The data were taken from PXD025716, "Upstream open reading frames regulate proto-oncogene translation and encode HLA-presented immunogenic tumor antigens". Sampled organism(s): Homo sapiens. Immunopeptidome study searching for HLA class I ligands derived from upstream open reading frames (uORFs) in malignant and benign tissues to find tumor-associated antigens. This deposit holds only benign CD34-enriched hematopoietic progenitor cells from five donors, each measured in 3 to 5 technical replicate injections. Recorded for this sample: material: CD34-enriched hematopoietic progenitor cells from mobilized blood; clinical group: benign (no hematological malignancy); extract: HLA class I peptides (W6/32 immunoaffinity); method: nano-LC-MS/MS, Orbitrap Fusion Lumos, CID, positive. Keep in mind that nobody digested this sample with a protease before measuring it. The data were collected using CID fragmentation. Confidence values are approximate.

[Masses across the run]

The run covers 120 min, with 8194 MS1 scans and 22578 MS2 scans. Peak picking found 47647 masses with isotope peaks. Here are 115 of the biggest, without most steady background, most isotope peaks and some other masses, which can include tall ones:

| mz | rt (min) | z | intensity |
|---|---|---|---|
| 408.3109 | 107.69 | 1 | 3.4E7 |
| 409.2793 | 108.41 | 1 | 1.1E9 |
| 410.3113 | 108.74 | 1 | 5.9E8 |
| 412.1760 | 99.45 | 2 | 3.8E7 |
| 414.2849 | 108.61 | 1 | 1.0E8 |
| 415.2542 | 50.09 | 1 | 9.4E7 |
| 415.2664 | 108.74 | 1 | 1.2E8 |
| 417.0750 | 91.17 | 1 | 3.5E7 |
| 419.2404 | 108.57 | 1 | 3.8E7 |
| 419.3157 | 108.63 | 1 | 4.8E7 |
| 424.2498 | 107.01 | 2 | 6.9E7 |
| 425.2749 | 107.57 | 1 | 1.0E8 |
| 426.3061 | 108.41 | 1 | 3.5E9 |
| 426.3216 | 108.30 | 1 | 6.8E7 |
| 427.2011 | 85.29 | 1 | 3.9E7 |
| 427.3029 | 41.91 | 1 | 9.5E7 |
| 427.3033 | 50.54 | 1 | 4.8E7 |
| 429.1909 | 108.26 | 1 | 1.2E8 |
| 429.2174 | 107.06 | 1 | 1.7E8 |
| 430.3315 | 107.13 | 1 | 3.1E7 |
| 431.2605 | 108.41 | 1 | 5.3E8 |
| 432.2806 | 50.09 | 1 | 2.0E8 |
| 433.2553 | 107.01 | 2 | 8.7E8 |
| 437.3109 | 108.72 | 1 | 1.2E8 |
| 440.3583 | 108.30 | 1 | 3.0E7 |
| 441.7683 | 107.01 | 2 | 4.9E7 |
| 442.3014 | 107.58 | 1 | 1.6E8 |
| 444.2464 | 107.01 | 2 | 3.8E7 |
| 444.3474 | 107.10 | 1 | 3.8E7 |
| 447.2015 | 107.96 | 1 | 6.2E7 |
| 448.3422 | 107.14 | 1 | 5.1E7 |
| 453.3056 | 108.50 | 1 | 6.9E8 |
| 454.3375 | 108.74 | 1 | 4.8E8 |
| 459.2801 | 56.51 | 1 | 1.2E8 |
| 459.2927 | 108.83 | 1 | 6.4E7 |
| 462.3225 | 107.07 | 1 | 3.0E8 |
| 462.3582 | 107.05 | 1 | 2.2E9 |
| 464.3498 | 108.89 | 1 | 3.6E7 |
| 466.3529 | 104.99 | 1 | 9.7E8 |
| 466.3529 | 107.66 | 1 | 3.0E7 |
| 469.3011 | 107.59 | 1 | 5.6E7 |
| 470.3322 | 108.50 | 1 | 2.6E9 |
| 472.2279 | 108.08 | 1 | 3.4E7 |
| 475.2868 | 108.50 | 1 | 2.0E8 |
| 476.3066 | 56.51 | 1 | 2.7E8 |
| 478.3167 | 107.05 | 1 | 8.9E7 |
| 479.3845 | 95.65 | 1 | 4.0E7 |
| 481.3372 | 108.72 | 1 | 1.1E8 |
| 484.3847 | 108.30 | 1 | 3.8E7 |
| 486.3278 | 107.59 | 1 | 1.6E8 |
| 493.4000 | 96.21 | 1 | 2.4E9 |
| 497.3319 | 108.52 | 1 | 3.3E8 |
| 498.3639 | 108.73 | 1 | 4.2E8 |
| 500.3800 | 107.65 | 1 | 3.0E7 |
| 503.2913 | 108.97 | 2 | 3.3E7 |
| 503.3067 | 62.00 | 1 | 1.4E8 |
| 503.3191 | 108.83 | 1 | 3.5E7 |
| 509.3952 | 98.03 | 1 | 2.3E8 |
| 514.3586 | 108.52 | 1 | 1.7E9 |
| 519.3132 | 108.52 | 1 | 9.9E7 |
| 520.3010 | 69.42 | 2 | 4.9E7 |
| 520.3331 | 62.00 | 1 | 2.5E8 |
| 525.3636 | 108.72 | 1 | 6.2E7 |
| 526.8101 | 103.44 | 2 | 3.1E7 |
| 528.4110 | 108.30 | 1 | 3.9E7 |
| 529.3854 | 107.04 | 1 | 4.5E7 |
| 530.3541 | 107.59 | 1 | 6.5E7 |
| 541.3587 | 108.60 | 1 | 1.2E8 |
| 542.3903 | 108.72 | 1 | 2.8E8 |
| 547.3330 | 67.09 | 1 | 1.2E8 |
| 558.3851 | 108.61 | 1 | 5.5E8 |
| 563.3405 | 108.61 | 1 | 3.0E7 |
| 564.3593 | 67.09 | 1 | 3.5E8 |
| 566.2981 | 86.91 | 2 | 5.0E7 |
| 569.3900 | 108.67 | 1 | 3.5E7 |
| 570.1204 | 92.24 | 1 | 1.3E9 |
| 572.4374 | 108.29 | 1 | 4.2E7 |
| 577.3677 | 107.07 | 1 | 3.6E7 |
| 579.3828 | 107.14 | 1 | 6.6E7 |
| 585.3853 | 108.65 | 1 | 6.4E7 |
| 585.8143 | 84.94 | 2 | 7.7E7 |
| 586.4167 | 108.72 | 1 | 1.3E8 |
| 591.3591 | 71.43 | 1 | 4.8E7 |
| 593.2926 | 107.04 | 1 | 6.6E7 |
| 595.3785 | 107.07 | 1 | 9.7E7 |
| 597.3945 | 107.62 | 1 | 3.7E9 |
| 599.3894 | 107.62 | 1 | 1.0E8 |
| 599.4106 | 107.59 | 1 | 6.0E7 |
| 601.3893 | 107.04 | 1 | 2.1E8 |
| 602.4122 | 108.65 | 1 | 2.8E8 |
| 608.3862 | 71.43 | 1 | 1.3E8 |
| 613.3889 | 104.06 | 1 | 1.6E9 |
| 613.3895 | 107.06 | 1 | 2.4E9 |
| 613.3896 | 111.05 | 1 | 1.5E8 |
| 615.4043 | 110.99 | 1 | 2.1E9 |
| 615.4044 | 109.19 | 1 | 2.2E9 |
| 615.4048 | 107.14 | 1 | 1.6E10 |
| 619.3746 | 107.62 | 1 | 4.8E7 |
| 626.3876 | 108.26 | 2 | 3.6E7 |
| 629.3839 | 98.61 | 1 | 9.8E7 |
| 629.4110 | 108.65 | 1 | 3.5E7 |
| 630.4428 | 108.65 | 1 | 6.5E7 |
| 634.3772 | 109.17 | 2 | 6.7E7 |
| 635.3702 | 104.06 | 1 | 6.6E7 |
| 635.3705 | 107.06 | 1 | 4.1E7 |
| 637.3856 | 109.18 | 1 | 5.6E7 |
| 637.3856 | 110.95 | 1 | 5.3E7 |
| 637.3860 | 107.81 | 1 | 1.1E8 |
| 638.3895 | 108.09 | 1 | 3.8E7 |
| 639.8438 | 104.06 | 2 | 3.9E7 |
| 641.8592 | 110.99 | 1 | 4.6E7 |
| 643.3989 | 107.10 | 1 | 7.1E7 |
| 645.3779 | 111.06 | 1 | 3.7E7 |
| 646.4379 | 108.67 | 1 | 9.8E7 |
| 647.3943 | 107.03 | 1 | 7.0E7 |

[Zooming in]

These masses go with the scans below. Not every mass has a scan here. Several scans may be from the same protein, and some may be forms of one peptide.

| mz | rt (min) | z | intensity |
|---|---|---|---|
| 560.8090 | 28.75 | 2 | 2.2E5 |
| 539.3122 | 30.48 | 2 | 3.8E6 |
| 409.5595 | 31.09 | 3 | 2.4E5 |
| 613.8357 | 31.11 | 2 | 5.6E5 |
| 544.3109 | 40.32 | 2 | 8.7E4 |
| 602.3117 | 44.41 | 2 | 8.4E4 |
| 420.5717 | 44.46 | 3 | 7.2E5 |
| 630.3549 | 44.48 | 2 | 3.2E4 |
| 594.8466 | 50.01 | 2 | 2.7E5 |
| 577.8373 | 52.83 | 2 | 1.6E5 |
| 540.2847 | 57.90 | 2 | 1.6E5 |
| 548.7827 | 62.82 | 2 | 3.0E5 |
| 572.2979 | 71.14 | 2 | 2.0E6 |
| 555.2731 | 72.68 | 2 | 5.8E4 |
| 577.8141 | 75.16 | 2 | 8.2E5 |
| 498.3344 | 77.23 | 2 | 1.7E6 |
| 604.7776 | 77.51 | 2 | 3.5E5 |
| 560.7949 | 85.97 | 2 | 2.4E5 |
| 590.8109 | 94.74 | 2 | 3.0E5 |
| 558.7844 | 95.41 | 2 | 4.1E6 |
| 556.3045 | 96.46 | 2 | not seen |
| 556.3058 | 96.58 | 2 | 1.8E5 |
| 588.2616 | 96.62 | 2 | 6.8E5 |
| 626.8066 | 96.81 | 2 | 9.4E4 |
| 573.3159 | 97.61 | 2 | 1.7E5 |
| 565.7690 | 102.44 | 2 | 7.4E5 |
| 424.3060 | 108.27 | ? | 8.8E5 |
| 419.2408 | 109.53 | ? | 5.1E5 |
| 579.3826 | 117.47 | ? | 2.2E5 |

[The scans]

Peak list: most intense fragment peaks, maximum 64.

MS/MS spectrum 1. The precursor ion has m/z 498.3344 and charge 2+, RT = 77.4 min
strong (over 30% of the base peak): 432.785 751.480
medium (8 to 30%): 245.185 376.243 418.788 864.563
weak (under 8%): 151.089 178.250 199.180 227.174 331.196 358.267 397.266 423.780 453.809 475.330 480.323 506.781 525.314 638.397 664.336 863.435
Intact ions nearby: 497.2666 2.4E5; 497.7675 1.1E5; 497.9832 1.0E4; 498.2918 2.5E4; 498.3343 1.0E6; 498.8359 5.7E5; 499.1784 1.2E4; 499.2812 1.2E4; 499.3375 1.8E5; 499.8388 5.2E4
Call: APRTVLLLL
Estimated confidence: 0.65
Runners-up: APRSLLLLL 0.25
More than one sequence is compatible with the scan.
Ion assignments for the first candidate:
- y2 +LL, 245.185
- y3 +L, 358.267
- b5, 525.314
- b6 +L, 638.397
- b7 +L, 751.480
- b7++, 376.243
- b8 +L, 864.563
- b8++, 432.785
- y2-H2O, 227.174
- y8-H2O++, 453.809
- b8-H2O++, 423.780

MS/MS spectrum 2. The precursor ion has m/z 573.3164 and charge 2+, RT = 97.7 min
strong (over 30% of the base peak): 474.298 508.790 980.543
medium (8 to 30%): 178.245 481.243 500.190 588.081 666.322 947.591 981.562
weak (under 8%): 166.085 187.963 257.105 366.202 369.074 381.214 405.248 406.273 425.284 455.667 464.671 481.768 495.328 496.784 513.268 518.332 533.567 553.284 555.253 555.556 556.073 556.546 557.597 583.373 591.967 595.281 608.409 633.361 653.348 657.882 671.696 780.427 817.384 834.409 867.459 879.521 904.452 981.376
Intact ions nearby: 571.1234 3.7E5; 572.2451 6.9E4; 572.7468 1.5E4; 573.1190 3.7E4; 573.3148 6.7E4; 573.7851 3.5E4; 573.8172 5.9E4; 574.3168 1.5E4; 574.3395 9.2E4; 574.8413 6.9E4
Call: KYILDFSLF
Estimated confidence: 0.90
Ion assignments:
- y1 +F, 166.085
- y3 +SL, 366.202
- y4 +F, 513.268
- b3 +KYI, 405.248
- b4 +L, 518.332
- b5 +D, 633.361
- b6 +F, 780.427
- b7 +S, 867.459
- b8 +L, 980.543
- b8-H2O++, 481.768

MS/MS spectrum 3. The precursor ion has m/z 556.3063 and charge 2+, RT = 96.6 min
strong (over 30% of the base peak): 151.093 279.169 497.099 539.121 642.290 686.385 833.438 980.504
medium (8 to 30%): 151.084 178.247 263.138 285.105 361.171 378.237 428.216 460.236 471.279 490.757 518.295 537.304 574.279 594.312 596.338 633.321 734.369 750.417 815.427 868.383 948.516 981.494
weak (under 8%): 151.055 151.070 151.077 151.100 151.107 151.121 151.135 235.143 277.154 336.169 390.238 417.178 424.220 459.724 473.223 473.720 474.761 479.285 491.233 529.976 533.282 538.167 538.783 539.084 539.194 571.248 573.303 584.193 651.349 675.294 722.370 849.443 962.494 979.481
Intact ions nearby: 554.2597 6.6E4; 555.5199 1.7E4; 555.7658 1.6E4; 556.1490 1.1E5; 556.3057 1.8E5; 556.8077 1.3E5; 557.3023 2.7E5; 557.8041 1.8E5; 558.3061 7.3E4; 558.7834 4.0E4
Call: LYLQDTVFL
Estimated confidence: 0.99
Ion assignments:
- y2 +FL, 279.169
- y3 +V, 378.237
- y4 +T, 479.285
- y5 +D, 594.312
- y6 +Q, 722.370
- b2 +LY, 277.154
- b3 +L, 390.238
- b4 +Q, 518.295
- b5 +D, 633.321
- b6 +T, 734.369
- b7 +V, 833.438
- b8 +F, 980.504
- y8-NH3, 981.494
- b7-H2O, 815.427
- b8-H2O, 962.494
Probable co-eluting peptide: VYNPVIYVF, charge 2, m/z 557.30; its peaks: b2 263.138, y3 428.216, b5 573.303, b6 686.385, b7 849.443, b8 948.516

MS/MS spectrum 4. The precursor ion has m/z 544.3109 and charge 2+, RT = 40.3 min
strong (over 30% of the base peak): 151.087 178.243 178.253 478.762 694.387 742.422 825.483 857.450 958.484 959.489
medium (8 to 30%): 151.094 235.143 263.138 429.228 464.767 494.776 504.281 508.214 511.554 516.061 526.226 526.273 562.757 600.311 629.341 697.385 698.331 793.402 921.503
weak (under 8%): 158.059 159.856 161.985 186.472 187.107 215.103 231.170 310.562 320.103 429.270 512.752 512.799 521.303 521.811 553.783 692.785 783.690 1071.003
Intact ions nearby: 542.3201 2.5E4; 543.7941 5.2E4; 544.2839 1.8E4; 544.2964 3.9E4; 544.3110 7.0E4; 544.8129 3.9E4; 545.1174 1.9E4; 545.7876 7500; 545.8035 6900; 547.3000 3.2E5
Call: VYKTHIDVI
Estimated confidence: 0.99
Ion assignments:
- y2 +VI, 231.170
- y6, 697.385
- y7 +K, 825.483
- y8++ +Y, 494.776
- b2 +VY, 263.138
- b5 +KTH, 629.341
- b6 +I, 742.422
- b7 +D, 857.450
- b7++, 429.228
- b8++ +V, 478.762
- a2, 235.143
Probable co-eluting peptide: KFIDTTSKF, charge 2, m/z 543.80; its peaks: b4 504.281, y6 698.331, b7 793.402, b8 921.503, y8 958.484

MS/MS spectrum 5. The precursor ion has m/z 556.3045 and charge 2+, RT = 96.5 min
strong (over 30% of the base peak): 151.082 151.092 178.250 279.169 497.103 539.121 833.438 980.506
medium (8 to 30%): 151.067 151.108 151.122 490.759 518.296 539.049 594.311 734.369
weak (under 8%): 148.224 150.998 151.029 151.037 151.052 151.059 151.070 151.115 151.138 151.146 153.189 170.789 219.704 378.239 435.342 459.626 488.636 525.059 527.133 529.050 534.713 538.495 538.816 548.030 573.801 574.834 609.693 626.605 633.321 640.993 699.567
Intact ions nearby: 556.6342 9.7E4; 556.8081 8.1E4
Same precursor as scan 3 and at about the same time. The peaks in common include scan 3's b4, b5, b6, b7, b8, y2, y3 and y5.
Call: LYLQDTVFL
Estimated confidence: 0.99
Ion assignments:
- y2 +FL, 279.169
- y3 +V, 378.239
- y5 +DT, 594.311
- b4, 518.296
- b5 +D, 633.321
- b6 +T, 734.369
- b7 +V, 833.438
- b8 +F, 980.506

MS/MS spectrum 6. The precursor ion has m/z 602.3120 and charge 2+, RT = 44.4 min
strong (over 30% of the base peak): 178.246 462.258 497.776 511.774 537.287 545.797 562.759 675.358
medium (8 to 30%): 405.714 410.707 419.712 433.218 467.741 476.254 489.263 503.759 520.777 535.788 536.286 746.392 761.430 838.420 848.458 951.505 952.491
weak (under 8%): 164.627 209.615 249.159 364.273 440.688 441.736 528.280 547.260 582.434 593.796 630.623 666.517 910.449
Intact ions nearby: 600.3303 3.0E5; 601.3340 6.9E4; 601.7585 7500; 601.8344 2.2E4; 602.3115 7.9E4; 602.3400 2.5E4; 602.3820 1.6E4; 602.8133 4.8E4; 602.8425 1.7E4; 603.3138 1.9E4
Call: REFNKYLAY
Estimated confidence: 0.99
Ion assignments:
- b3 +REF, 433.218
- b4 +N, 547.260
- b5 +K, 675.358
- b6 +Y, 838.420
- b6++, 419.712
- b7 +L, 951.505
- b7++, 476.254
- b8++ +A, 511.774
- b6-H2O++, 410.707
- b7-NH3++, 467.741
- precursor-NH3++, 593.796

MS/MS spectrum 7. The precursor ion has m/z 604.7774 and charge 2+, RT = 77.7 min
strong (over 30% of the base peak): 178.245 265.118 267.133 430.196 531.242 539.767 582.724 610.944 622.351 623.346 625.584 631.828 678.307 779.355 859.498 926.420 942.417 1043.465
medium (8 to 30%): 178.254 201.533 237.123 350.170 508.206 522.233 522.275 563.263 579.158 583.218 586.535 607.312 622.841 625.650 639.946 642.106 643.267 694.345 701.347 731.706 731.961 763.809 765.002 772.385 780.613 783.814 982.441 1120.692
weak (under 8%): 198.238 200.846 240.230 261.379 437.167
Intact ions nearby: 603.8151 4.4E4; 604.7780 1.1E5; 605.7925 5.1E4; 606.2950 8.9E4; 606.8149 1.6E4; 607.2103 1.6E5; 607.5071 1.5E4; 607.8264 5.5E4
Call: TYGDAGLTYTF
Estimated confidence: 0.99
Ion assignments:
- y2 +TF, 267.133
- y3 +Y, 430.196
- y4 +T, 531.242
- y6 +GL, 701.347
- y7 +A, 772.385
- b2 +TY, 265.118
- b4 +GD, 437.167
- b5 +A, 508.206
- b7 +GL, 678.307
- b8 +T, 779.355
- b9 +Y, 942.417
- b10 +T, 1043.465
- y9-H2O, 926.420
- a2, 237.123

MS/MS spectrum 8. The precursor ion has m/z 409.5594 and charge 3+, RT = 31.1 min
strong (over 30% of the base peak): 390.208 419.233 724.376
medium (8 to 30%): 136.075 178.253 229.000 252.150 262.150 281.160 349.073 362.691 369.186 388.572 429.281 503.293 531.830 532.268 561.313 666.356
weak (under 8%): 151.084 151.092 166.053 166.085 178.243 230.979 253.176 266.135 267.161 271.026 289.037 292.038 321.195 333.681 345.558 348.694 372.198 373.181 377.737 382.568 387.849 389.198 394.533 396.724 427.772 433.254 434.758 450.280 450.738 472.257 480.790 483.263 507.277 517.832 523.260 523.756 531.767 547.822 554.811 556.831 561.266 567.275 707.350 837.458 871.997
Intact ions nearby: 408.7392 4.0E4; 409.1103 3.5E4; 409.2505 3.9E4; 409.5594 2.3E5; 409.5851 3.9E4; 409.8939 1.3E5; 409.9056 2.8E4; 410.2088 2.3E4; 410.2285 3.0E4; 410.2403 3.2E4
Call: RIYQYIQSR
Estimated confidence: 0.99
Ion assignments:
- y2 +SR, 262.150
- y3 +Q, 390.208
- y4 +I, 503.293
- y4++, 252.150
- y5 +Y, 666.356
- y5++, 333.681
- b3 +RIY, 433.254
- b4 +Q, 561.313
- b4++, 281.160
- b5 +Y, 724.376
- b5++, 362.691
- b6 +I, 837.458
- b6++, 419.233
- b7++ +Q, 483.263
- y3-H2O, 372.198
- y3-NH3, 373.181
- y6-NH3++, 389.198
- b5-NH3, 707.350
- Y immonium, 136.075

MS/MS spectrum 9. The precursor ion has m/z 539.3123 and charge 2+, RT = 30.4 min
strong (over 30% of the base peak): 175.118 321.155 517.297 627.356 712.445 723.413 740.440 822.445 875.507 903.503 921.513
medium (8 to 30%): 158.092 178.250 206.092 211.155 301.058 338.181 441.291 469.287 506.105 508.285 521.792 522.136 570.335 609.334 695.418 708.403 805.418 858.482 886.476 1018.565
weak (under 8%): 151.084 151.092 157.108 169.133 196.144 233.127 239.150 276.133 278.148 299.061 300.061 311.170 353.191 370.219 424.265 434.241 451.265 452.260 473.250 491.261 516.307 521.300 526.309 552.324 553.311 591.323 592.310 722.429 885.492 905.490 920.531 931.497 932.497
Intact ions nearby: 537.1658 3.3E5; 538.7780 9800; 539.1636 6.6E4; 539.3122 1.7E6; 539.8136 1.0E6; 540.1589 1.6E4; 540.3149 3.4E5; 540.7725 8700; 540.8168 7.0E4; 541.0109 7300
Call: RVNVTGIYR
Estimated confidence: 0.99
Ion assignments:
- y1 +R, 175.118
- y2 +Y, 338.181
- y3 +I, 451.265
- y4 +G, 508.285
- y5 +T, 609.334
- y6 +V, 708.403
- y7 +N, 822.445
- y8 +V, 921.513
- b3 +RVN, 370.219
- b4 +V, 469.287
- b5 +T, 570.335
- b6 +G, 627.356
- b7 +I, 740.440
- b8 +Y, 903.503
- b8++, 452.260
- y1-H2O, 157.108
- y1-NH3, 158.092
- y2-NH3, 321.155
- y3-NH3, 434.241
- y4-NH3, 491.261
- y5-H2O, 591.323
- y5-NH3, 592.310
- y7-NH3, 805.418
- b2-NH3, 239.150
- b3-NH3, 353.191
- b5-H2O, 552.324
- b5-NH3, 553.311
- b7-H2O, 722.429
- b7-NH3, 723.413
- b8-H2O, 885.492
- b8-NH3, 886.476
- a4, 441.291
- a7, 712.445
- a8, 875.507

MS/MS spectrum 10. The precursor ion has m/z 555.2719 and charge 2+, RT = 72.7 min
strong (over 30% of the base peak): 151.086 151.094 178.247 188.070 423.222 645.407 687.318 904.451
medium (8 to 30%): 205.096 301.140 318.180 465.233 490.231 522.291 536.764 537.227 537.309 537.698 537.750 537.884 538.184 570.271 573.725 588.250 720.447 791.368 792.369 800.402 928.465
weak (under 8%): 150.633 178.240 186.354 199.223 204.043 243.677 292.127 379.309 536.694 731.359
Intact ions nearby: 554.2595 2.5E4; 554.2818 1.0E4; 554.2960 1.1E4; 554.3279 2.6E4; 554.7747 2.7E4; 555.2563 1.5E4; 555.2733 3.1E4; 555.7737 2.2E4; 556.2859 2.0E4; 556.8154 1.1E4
Call: SELEEVIQY
Estimated confidence: 0.99
Ion assignments:
- y3 +IQY, 423.222
- y4 +V, 522.291
- b5, 588.250
- b6 +V, 687.318
- b7 +I, 800.402
- b8 +Q, 928.465
- y2-H2O, 292.127

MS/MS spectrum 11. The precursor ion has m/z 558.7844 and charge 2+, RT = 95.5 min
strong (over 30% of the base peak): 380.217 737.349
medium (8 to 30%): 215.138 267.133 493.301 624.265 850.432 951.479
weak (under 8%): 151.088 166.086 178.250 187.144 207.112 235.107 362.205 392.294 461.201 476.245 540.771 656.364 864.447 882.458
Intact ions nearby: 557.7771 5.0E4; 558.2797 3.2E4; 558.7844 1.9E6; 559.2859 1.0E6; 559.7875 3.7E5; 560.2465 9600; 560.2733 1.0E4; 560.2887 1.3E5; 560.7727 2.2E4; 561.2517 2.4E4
Call: AYPEYLITF
Estimated confidence: 0.99
Ion assignments:
- y1 +F, 166.086
- y2 +T, 267.133
- y3 +I, 380.217
- y4 +L, 493.301
- y5 +Y, 656.364
- y7 +PE, 882.458
- b2 +AY, 235.107
- b4 +PE, 461.201
- b5 +Y, 624.265
- b6 +L, 737.349
- b7 +I, 850.432
- b8 +T, 951.479
- y3-H2O, 362.205
- y7-H2O, 864.447
- a2, 207.112
- int IT-CO, 187.144
- int IT, 215.138

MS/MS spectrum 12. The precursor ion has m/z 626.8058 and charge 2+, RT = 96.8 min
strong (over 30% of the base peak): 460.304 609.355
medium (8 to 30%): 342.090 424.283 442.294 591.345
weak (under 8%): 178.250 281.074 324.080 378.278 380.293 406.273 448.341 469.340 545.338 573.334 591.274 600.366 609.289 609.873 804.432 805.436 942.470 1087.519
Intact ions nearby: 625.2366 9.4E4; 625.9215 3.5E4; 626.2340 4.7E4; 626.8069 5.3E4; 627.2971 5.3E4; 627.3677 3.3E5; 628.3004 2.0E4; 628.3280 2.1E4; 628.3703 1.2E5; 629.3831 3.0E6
Call: YFFDAAKLMF
Estimated confidence: 0.90
Ion assignments:
- y5, 609.355
- y8 +FDA, 942.470
- b9, 1087.519

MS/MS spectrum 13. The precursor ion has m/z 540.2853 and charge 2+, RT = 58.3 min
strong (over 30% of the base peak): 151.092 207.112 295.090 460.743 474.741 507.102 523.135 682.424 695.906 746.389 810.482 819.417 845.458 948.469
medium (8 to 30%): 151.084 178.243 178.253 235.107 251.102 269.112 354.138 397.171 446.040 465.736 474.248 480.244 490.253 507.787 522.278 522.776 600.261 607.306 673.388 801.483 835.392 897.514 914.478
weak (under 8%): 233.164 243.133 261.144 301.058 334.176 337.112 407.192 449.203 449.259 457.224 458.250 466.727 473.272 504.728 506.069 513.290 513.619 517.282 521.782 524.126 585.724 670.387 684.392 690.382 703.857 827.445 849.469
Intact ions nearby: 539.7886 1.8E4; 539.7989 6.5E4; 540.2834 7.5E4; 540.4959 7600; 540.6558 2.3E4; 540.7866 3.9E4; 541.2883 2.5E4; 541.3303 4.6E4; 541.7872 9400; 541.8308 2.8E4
Call: AYVDKLEEL
Estimated confidence: 0.99
Ion assignments:
- y2 +EL, 261.144
- y6, 746.389
- y7 +V, 845.458
- b2 +AY, 235.107
- b3 +V, 334.176
- b4 +D, 449.203
- b6 +KL, 690.382
- b7 +E, 819.417
- b8 +E, 948.469
- b8++, 474.741
- y2-H2O, 243.133
- y7-H2O, 827.445
- b8-H2O++, 465.736
- a2, 207.112
Probable co-eluting peptide: GEIRLLQSY, charge 2, m/z 539.80; its peaks: y2 269.112, y3 397.171, b6 682.424, b7 810.482, b8 897.514

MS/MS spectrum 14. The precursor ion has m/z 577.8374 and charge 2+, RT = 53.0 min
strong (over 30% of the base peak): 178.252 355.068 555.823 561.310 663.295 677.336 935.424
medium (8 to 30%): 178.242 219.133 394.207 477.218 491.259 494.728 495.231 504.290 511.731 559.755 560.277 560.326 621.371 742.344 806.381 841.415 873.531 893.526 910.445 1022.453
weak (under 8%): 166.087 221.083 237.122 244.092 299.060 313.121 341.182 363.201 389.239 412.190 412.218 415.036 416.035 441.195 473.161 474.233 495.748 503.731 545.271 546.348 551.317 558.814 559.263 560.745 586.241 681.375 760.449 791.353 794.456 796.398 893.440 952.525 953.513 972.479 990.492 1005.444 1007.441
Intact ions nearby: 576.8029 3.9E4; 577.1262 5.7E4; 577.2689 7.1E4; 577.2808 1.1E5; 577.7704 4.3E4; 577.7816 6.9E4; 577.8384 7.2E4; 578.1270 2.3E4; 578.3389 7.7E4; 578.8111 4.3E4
Call: TYLRFIVSR
Estimated confidence: 0.90
Ion assignments:
- y5, 621.371
- y6++ +R, 389.239
- b5, 681.375
- b6 +I, 794.456
- b7 +V, 893.526
- y6-NH3, 760.449
- y7-NH3, 873.531
- a2, 237.122
Probable co-eluting peptide: KYAQWEESL, charge 2, m/z 577.28; its peaks: y2 219.133, b3 363.201, y4 477.218, b4 491.259, y5 663.295, b5 677.336, y6 791.353, b6 806.381, b7 935.424, b8 1022.453

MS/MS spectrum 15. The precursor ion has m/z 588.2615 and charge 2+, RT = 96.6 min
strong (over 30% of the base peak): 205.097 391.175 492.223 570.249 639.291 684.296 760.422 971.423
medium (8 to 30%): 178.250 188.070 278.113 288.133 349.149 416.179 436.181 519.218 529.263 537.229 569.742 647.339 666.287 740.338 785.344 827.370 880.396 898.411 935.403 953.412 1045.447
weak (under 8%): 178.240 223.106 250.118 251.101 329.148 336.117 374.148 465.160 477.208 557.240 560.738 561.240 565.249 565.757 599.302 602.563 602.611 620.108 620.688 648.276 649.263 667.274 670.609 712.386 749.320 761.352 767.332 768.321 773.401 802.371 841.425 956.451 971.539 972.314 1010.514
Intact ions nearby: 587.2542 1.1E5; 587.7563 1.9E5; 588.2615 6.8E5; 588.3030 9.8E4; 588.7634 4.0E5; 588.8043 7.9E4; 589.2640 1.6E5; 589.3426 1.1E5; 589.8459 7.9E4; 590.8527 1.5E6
Call: NYASTFTWW
Estimated confidence: 0.99
Ion assignments:
- y1 +W, 205.097
- y2 +W, 391.175
- y3 +T, 492.223
- y4 +F, 639.291
- y5 +T, 740.338
- y6 +S, 827.370
- y7 +A, 898.411
- b2 +NY, 278.113
- b3 +A, 349.149
- b4 +S, 436.181
- b5 +T, 537.229
- b6 +F, 684.296
- b7 +T, 785.344
- b8 +W, 971.423
- y7-H2O, 880.396
- b5-H2O, 519.218
- b6-H2O, 666.287
- b6-NH3, 667.274
- b7-H2O, 767.332
- b7-NH3, 768.321
- b8-H2O, 953.412
- a2, 250.118
- int TW, 288.133

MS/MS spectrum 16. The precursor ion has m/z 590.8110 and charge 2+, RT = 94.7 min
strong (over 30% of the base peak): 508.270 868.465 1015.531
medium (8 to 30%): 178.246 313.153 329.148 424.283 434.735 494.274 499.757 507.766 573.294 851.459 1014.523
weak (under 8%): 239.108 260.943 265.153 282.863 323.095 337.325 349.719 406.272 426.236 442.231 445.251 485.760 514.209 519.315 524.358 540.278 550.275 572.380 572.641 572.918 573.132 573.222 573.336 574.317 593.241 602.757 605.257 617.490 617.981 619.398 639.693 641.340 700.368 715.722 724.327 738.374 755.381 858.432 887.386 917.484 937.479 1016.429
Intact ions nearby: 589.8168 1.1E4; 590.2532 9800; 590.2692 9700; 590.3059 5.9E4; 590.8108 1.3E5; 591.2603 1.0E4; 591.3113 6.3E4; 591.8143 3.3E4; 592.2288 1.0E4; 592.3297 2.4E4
Call: HYLNLNLFF
Estimated confidence: 0.99
Ion assignments:
- y2 +FF, 313.153
- y3 +L, 426.236
- y4 +N, 540.278
- b5, 641.340
- b6 +N, 755.381
- b7 +L, 868.465
- b7++, 434.735
- b8 +F, 1015.531
- b8++, 508.270
- b8-NH3++, 499.757
Probable co-eluting peptide: QYDGIFYEF, charge 2, m/z 591.26; its peaks: y4 605.257, b6 724.327, b7 887.386, b8 1016.429

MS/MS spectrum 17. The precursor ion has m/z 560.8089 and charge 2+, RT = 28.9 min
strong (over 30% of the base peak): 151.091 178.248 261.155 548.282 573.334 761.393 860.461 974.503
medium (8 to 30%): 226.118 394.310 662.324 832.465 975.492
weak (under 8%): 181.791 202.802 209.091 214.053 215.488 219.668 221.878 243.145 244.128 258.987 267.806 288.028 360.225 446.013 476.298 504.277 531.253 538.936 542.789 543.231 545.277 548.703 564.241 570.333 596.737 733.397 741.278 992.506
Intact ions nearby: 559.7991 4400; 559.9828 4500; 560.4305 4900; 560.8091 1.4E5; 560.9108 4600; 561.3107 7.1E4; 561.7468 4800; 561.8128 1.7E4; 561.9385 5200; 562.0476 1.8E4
Call: RYLDNVVNK
Estimated confidence: 0.99
Ion assignments:
- y2 +NK, 261.155
- y3 +V, 360.225
- y5 +NV, 573.334
- b4, 548.282
- b5 +N, 662.324
- b6 +V, 761.393
- b7 +V, 860.461
- b8 +N, 974.503
- y2-H2O, 243.145
- y2-NH3, 244.128
- b4-NH3, 531.253
- a6, 733.397
- a7, 832.465

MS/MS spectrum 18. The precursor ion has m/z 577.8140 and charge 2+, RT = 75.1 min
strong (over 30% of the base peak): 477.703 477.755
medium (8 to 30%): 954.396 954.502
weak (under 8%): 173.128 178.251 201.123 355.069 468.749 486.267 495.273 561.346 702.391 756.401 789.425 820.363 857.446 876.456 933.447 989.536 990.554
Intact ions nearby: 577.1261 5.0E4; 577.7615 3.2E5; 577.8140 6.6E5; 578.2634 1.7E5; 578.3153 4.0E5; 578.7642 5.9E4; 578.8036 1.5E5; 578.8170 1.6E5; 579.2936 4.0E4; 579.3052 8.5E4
Call: SLPTFRSSLF
Estimated confidence: 0.99
Ion assignments:
- y6, 756.401
- y7 +T, 857.446
- y8 +P, 954.502
- y8++, 477.755
- b2 +SL, 201.123
- b6, 702.391
- b7 +S, 789.425
- b8 +S, 876.456
- b9 +L, 989.536
- b9++, 495.273
- y8-H2O++, 468.749
- b9-H2O++, 486.267
- a2, 173.128

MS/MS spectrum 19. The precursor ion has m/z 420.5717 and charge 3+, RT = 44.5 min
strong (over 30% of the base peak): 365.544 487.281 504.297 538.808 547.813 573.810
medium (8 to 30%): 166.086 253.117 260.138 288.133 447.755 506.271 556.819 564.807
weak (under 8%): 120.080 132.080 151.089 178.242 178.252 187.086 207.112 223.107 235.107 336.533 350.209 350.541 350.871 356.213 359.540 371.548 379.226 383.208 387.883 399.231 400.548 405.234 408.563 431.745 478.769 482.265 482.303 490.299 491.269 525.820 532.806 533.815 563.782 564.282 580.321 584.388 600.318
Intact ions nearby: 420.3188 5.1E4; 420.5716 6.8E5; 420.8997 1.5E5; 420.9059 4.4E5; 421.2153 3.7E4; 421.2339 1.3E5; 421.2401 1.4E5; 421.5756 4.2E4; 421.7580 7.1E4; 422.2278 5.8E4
Call: IPRSFRHLSF
Estimated confidence: 0.99
Ion assignments:
- y1 +F, 166.086
- y2 +S, 253.117
- y9++, 573.810
- b6++, 379.226
- b7++ +H, 447.755
- b8++ +L, 504.297
- b9++ +S, 547.813
- y2-H2O, 235.107
- y9-H2O++, 564.807
- b9-H2O++, 538.808
- F immonium, 120.080

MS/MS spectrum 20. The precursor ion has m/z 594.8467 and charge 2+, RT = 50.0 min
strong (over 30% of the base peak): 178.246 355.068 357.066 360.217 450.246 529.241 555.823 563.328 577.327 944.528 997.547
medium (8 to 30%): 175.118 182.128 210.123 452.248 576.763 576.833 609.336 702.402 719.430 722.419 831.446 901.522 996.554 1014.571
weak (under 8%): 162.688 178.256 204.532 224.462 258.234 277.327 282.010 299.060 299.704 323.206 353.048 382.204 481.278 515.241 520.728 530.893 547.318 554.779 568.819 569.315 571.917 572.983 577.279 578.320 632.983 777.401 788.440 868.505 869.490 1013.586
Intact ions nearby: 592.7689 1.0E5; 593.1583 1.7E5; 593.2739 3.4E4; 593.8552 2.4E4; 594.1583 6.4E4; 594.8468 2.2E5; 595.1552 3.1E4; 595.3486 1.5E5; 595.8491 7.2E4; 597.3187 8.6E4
Call: QVLERLFQR
Estimated confidence: 0.99
Ion assignments:
- y1 +R, 175.118
- y3 +FQ, 450.246
- y4 +L, 563.328
- y5 +R, 719.430
- y5++, 360.217
- y7++ +LE, 481.278
- b8, 1014.571
- y5-NH3, 702.402
- y6-NH3, 831.446
- y7-NH3, 944.528
- b2-H2O, 210.123
- b3-H2O, 323.206
- b4-H2O, 452.248
- b5-NH3, 609.336
- b6-NH3, 722.419
- b7-H2O, 868.505
- b7-NH3, 869.490
- b8-H2O, 996.554
- b8-NH3, 997.547

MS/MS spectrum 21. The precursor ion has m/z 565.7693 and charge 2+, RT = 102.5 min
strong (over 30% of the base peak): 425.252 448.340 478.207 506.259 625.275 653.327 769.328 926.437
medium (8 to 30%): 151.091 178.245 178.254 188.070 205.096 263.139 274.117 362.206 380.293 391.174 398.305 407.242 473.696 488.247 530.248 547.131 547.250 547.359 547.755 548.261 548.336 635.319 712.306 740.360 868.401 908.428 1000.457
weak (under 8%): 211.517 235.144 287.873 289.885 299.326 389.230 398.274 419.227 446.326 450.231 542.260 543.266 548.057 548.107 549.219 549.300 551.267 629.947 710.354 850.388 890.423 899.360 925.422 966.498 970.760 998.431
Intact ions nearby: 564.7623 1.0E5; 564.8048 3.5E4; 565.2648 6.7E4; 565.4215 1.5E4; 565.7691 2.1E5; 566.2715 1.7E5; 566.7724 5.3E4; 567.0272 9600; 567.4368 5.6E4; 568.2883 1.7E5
Call: VYVGSFSWW
Estimated confidence: 0.99
Ion assignments:
- y1 +W, 205.096
- y2 +W, 391.174
- y3 +S, 478.207
- y4 +F, 625.275
- y5 +S, 712.306
- y6 +G, 769.328
- y7 +V, 868.401
- b2 +VY, 263.139
- b3 +V, 362.206
- b4 +G, 419.227
- b5 +S, 506.259
- b6 +F, 653.327
- b7 +S, 740.360
- b8 +W, 926.437
- y7-H2O, 850.388
- b5-H2O, 488.247
- b6-H2O, 635.319
- b8-H2O, 908.428
- a2, 235.144
- int SW, 274.117

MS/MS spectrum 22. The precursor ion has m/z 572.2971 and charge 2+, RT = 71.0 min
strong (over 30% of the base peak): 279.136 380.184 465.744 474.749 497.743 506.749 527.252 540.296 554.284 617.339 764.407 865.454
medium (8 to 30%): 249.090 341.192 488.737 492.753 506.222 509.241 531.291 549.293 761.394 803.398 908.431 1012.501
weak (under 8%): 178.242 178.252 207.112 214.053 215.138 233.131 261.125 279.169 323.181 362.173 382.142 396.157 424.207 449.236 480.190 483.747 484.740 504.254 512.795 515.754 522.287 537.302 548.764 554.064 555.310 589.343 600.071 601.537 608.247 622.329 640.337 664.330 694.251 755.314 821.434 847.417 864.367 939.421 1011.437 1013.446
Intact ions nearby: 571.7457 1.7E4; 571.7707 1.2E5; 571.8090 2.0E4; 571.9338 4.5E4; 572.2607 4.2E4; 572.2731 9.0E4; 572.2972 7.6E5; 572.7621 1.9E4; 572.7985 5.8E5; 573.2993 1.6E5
Call: SPRYIFTM[+15.9949]L
Estimated confidence: 0.99
Ion assignments:
- y2 +M[+15.9949]L, 279.136
- y3 +T, 380.184
- y4 +F, 527.252
- y5 +I, 640.337
- y6 +Y, 803.398
- b3 +SPR, 341.192
- b4 +Y, 504.254
- b5 +I, 617.339
- b6 +F, 764.407
- b7 +T, 865.454
- b8++ +M[+15.9949], 506.749
- y2-CH4SO, 215.138
- y2-H2O, 261.125
- y3-H2O, 362.173
- y4-H2O, 509.241
- y5-H2O, 622.329
- b3-H2O, 323.181
- b8-H2O++, 497.743
- a5, 589.343
- precursor-CH4SO++, 540.296
- int TM[+15.9949], 249.090
- int FTM[+15.9949], 396.157
Probable co-eluting peptide: AYM[+15.9949]PHTFFI, charge 2, m/z 571.77; its peaks: y2 279.169, b3 382.142, y6 761.394, b7 864.367, y7 908.431, b8 1011.437

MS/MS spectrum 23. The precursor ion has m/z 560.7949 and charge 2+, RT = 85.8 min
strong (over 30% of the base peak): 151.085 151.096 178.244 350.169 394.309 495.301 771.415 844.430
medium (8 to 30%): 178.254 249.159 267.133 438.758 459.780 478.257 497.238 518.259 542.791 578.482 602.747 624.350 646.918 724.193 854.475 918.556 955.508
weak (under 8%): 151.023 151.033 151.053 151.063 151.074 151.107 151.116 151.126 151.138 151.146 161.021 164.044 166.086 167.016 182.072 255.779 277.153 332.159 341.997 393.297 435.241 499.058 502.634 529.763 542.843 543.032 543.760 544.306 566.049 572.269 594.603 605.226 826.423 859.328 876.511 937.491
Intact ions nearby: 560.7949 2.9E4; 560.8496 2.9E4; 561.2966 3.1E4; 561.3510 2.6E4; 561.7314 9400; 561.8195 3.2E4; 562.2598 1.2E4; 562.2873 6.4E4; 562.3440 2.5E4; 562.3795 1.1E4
Call: YLPHLFPSF
Estimated confidence: 0.99
Ion assignments:
- y1 +F, 166.086
- y3 +PS, 350.169
- y4 +F, 497.238
- y7 +PHL, 844.430
- b2 +YL, 277.153
- b5 +PHL, 624.350
- b6 +F, 771.415
- b8 +PS, 955.508
- b8++, 478.257
- y3-H2O, 332.159
- y7-H2O, 826.423
- b8-H2O, 937.491
- a2, 249.159

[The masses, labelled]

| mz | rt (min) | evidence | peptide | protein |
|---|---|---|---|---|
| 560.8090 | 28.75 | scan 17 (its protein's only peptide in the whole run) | RYLDNVVNK | TBC1D9B (rests on one peptide) |
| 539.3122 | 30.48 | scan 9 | RVNVTGIYR | MCM4 |
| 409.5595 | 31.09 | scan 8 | RIYQYIQSR | DYRK1A (or a close relative) |
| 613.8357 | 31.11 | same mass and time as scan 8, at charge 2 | RIYQYIQSR | DYRK1A (or a close relative) |
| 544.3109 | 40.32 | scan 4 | VYKTHIDVI | MCM4 |
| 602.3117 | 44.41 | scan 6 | REFNKYLAY | KDM4C |
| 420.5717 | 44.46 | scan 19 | IPRSFRHLSF | RASA3 |
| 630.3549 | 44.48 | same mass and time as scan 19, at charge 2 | IPRSFRHLSF | RASA3 |
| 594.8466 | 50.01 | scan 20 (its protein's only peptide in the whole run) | QVLERLFQR | KCTD15 (rests on one peptide) |
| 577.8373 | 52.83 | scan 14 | TYLRFIVSR | ZMYND11 |
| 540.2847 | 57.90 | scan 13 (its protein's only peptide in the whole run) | AYVDKLEEL | HSPH1 (rests on one peptide) |
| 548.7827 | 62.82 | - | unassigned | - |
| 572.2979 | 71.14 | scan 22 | SPRYIFTM[+15.9949]L | TOP2A (or a close relative) |
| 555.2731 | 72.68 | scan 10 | SELEEVIQY | MTOR |
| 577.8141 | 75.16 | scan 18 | SLPTFRSSLF | GP1BA |
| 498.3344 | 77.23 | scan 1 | APRTVLLLL (uncertain) | HLA-B, if the peptide is right |
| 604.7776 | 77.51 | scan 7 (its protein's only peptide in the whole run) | TYGDAGLTYTF | ALKBH2 (rests on one peptide) |
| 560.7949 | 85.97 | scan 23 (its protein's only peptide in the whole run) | YLPHLFPSF | RALGAPA2 (rests on one peptide) |
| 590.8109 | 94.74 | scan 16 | HYLNLNLFF | DOCK8 |
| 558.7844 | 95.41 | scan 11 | AYPEYLITF | PARP14 (or a close relative) |
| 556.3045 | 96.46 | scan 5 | LYLQDTVFL | CHPT1 |
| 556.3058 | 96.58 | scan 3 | LYLQDTVFL | CHPT1 |
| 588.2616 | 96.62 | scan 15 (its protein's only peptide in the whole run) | NYASTFTWW | MSMO1 (rests on one peptide) |
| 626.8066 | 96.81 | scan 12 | YFFDAAKLMF | WDR35 |
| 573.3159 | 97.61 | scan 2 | KYILDFSLF | CHST14 |
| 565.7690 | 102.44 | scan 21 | VYVGSFSWW | CPSF7 |
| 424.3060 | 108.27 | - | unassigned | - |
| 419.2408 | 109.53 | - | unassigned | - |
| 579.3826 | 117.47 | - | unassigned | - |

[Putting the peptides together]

- Scans 4 and 9: 2 peptides of DNA replication licensing factor MCM4 (MCM4, P33991). These scans cover residues 387-395 and 411-419 of its 863 residues.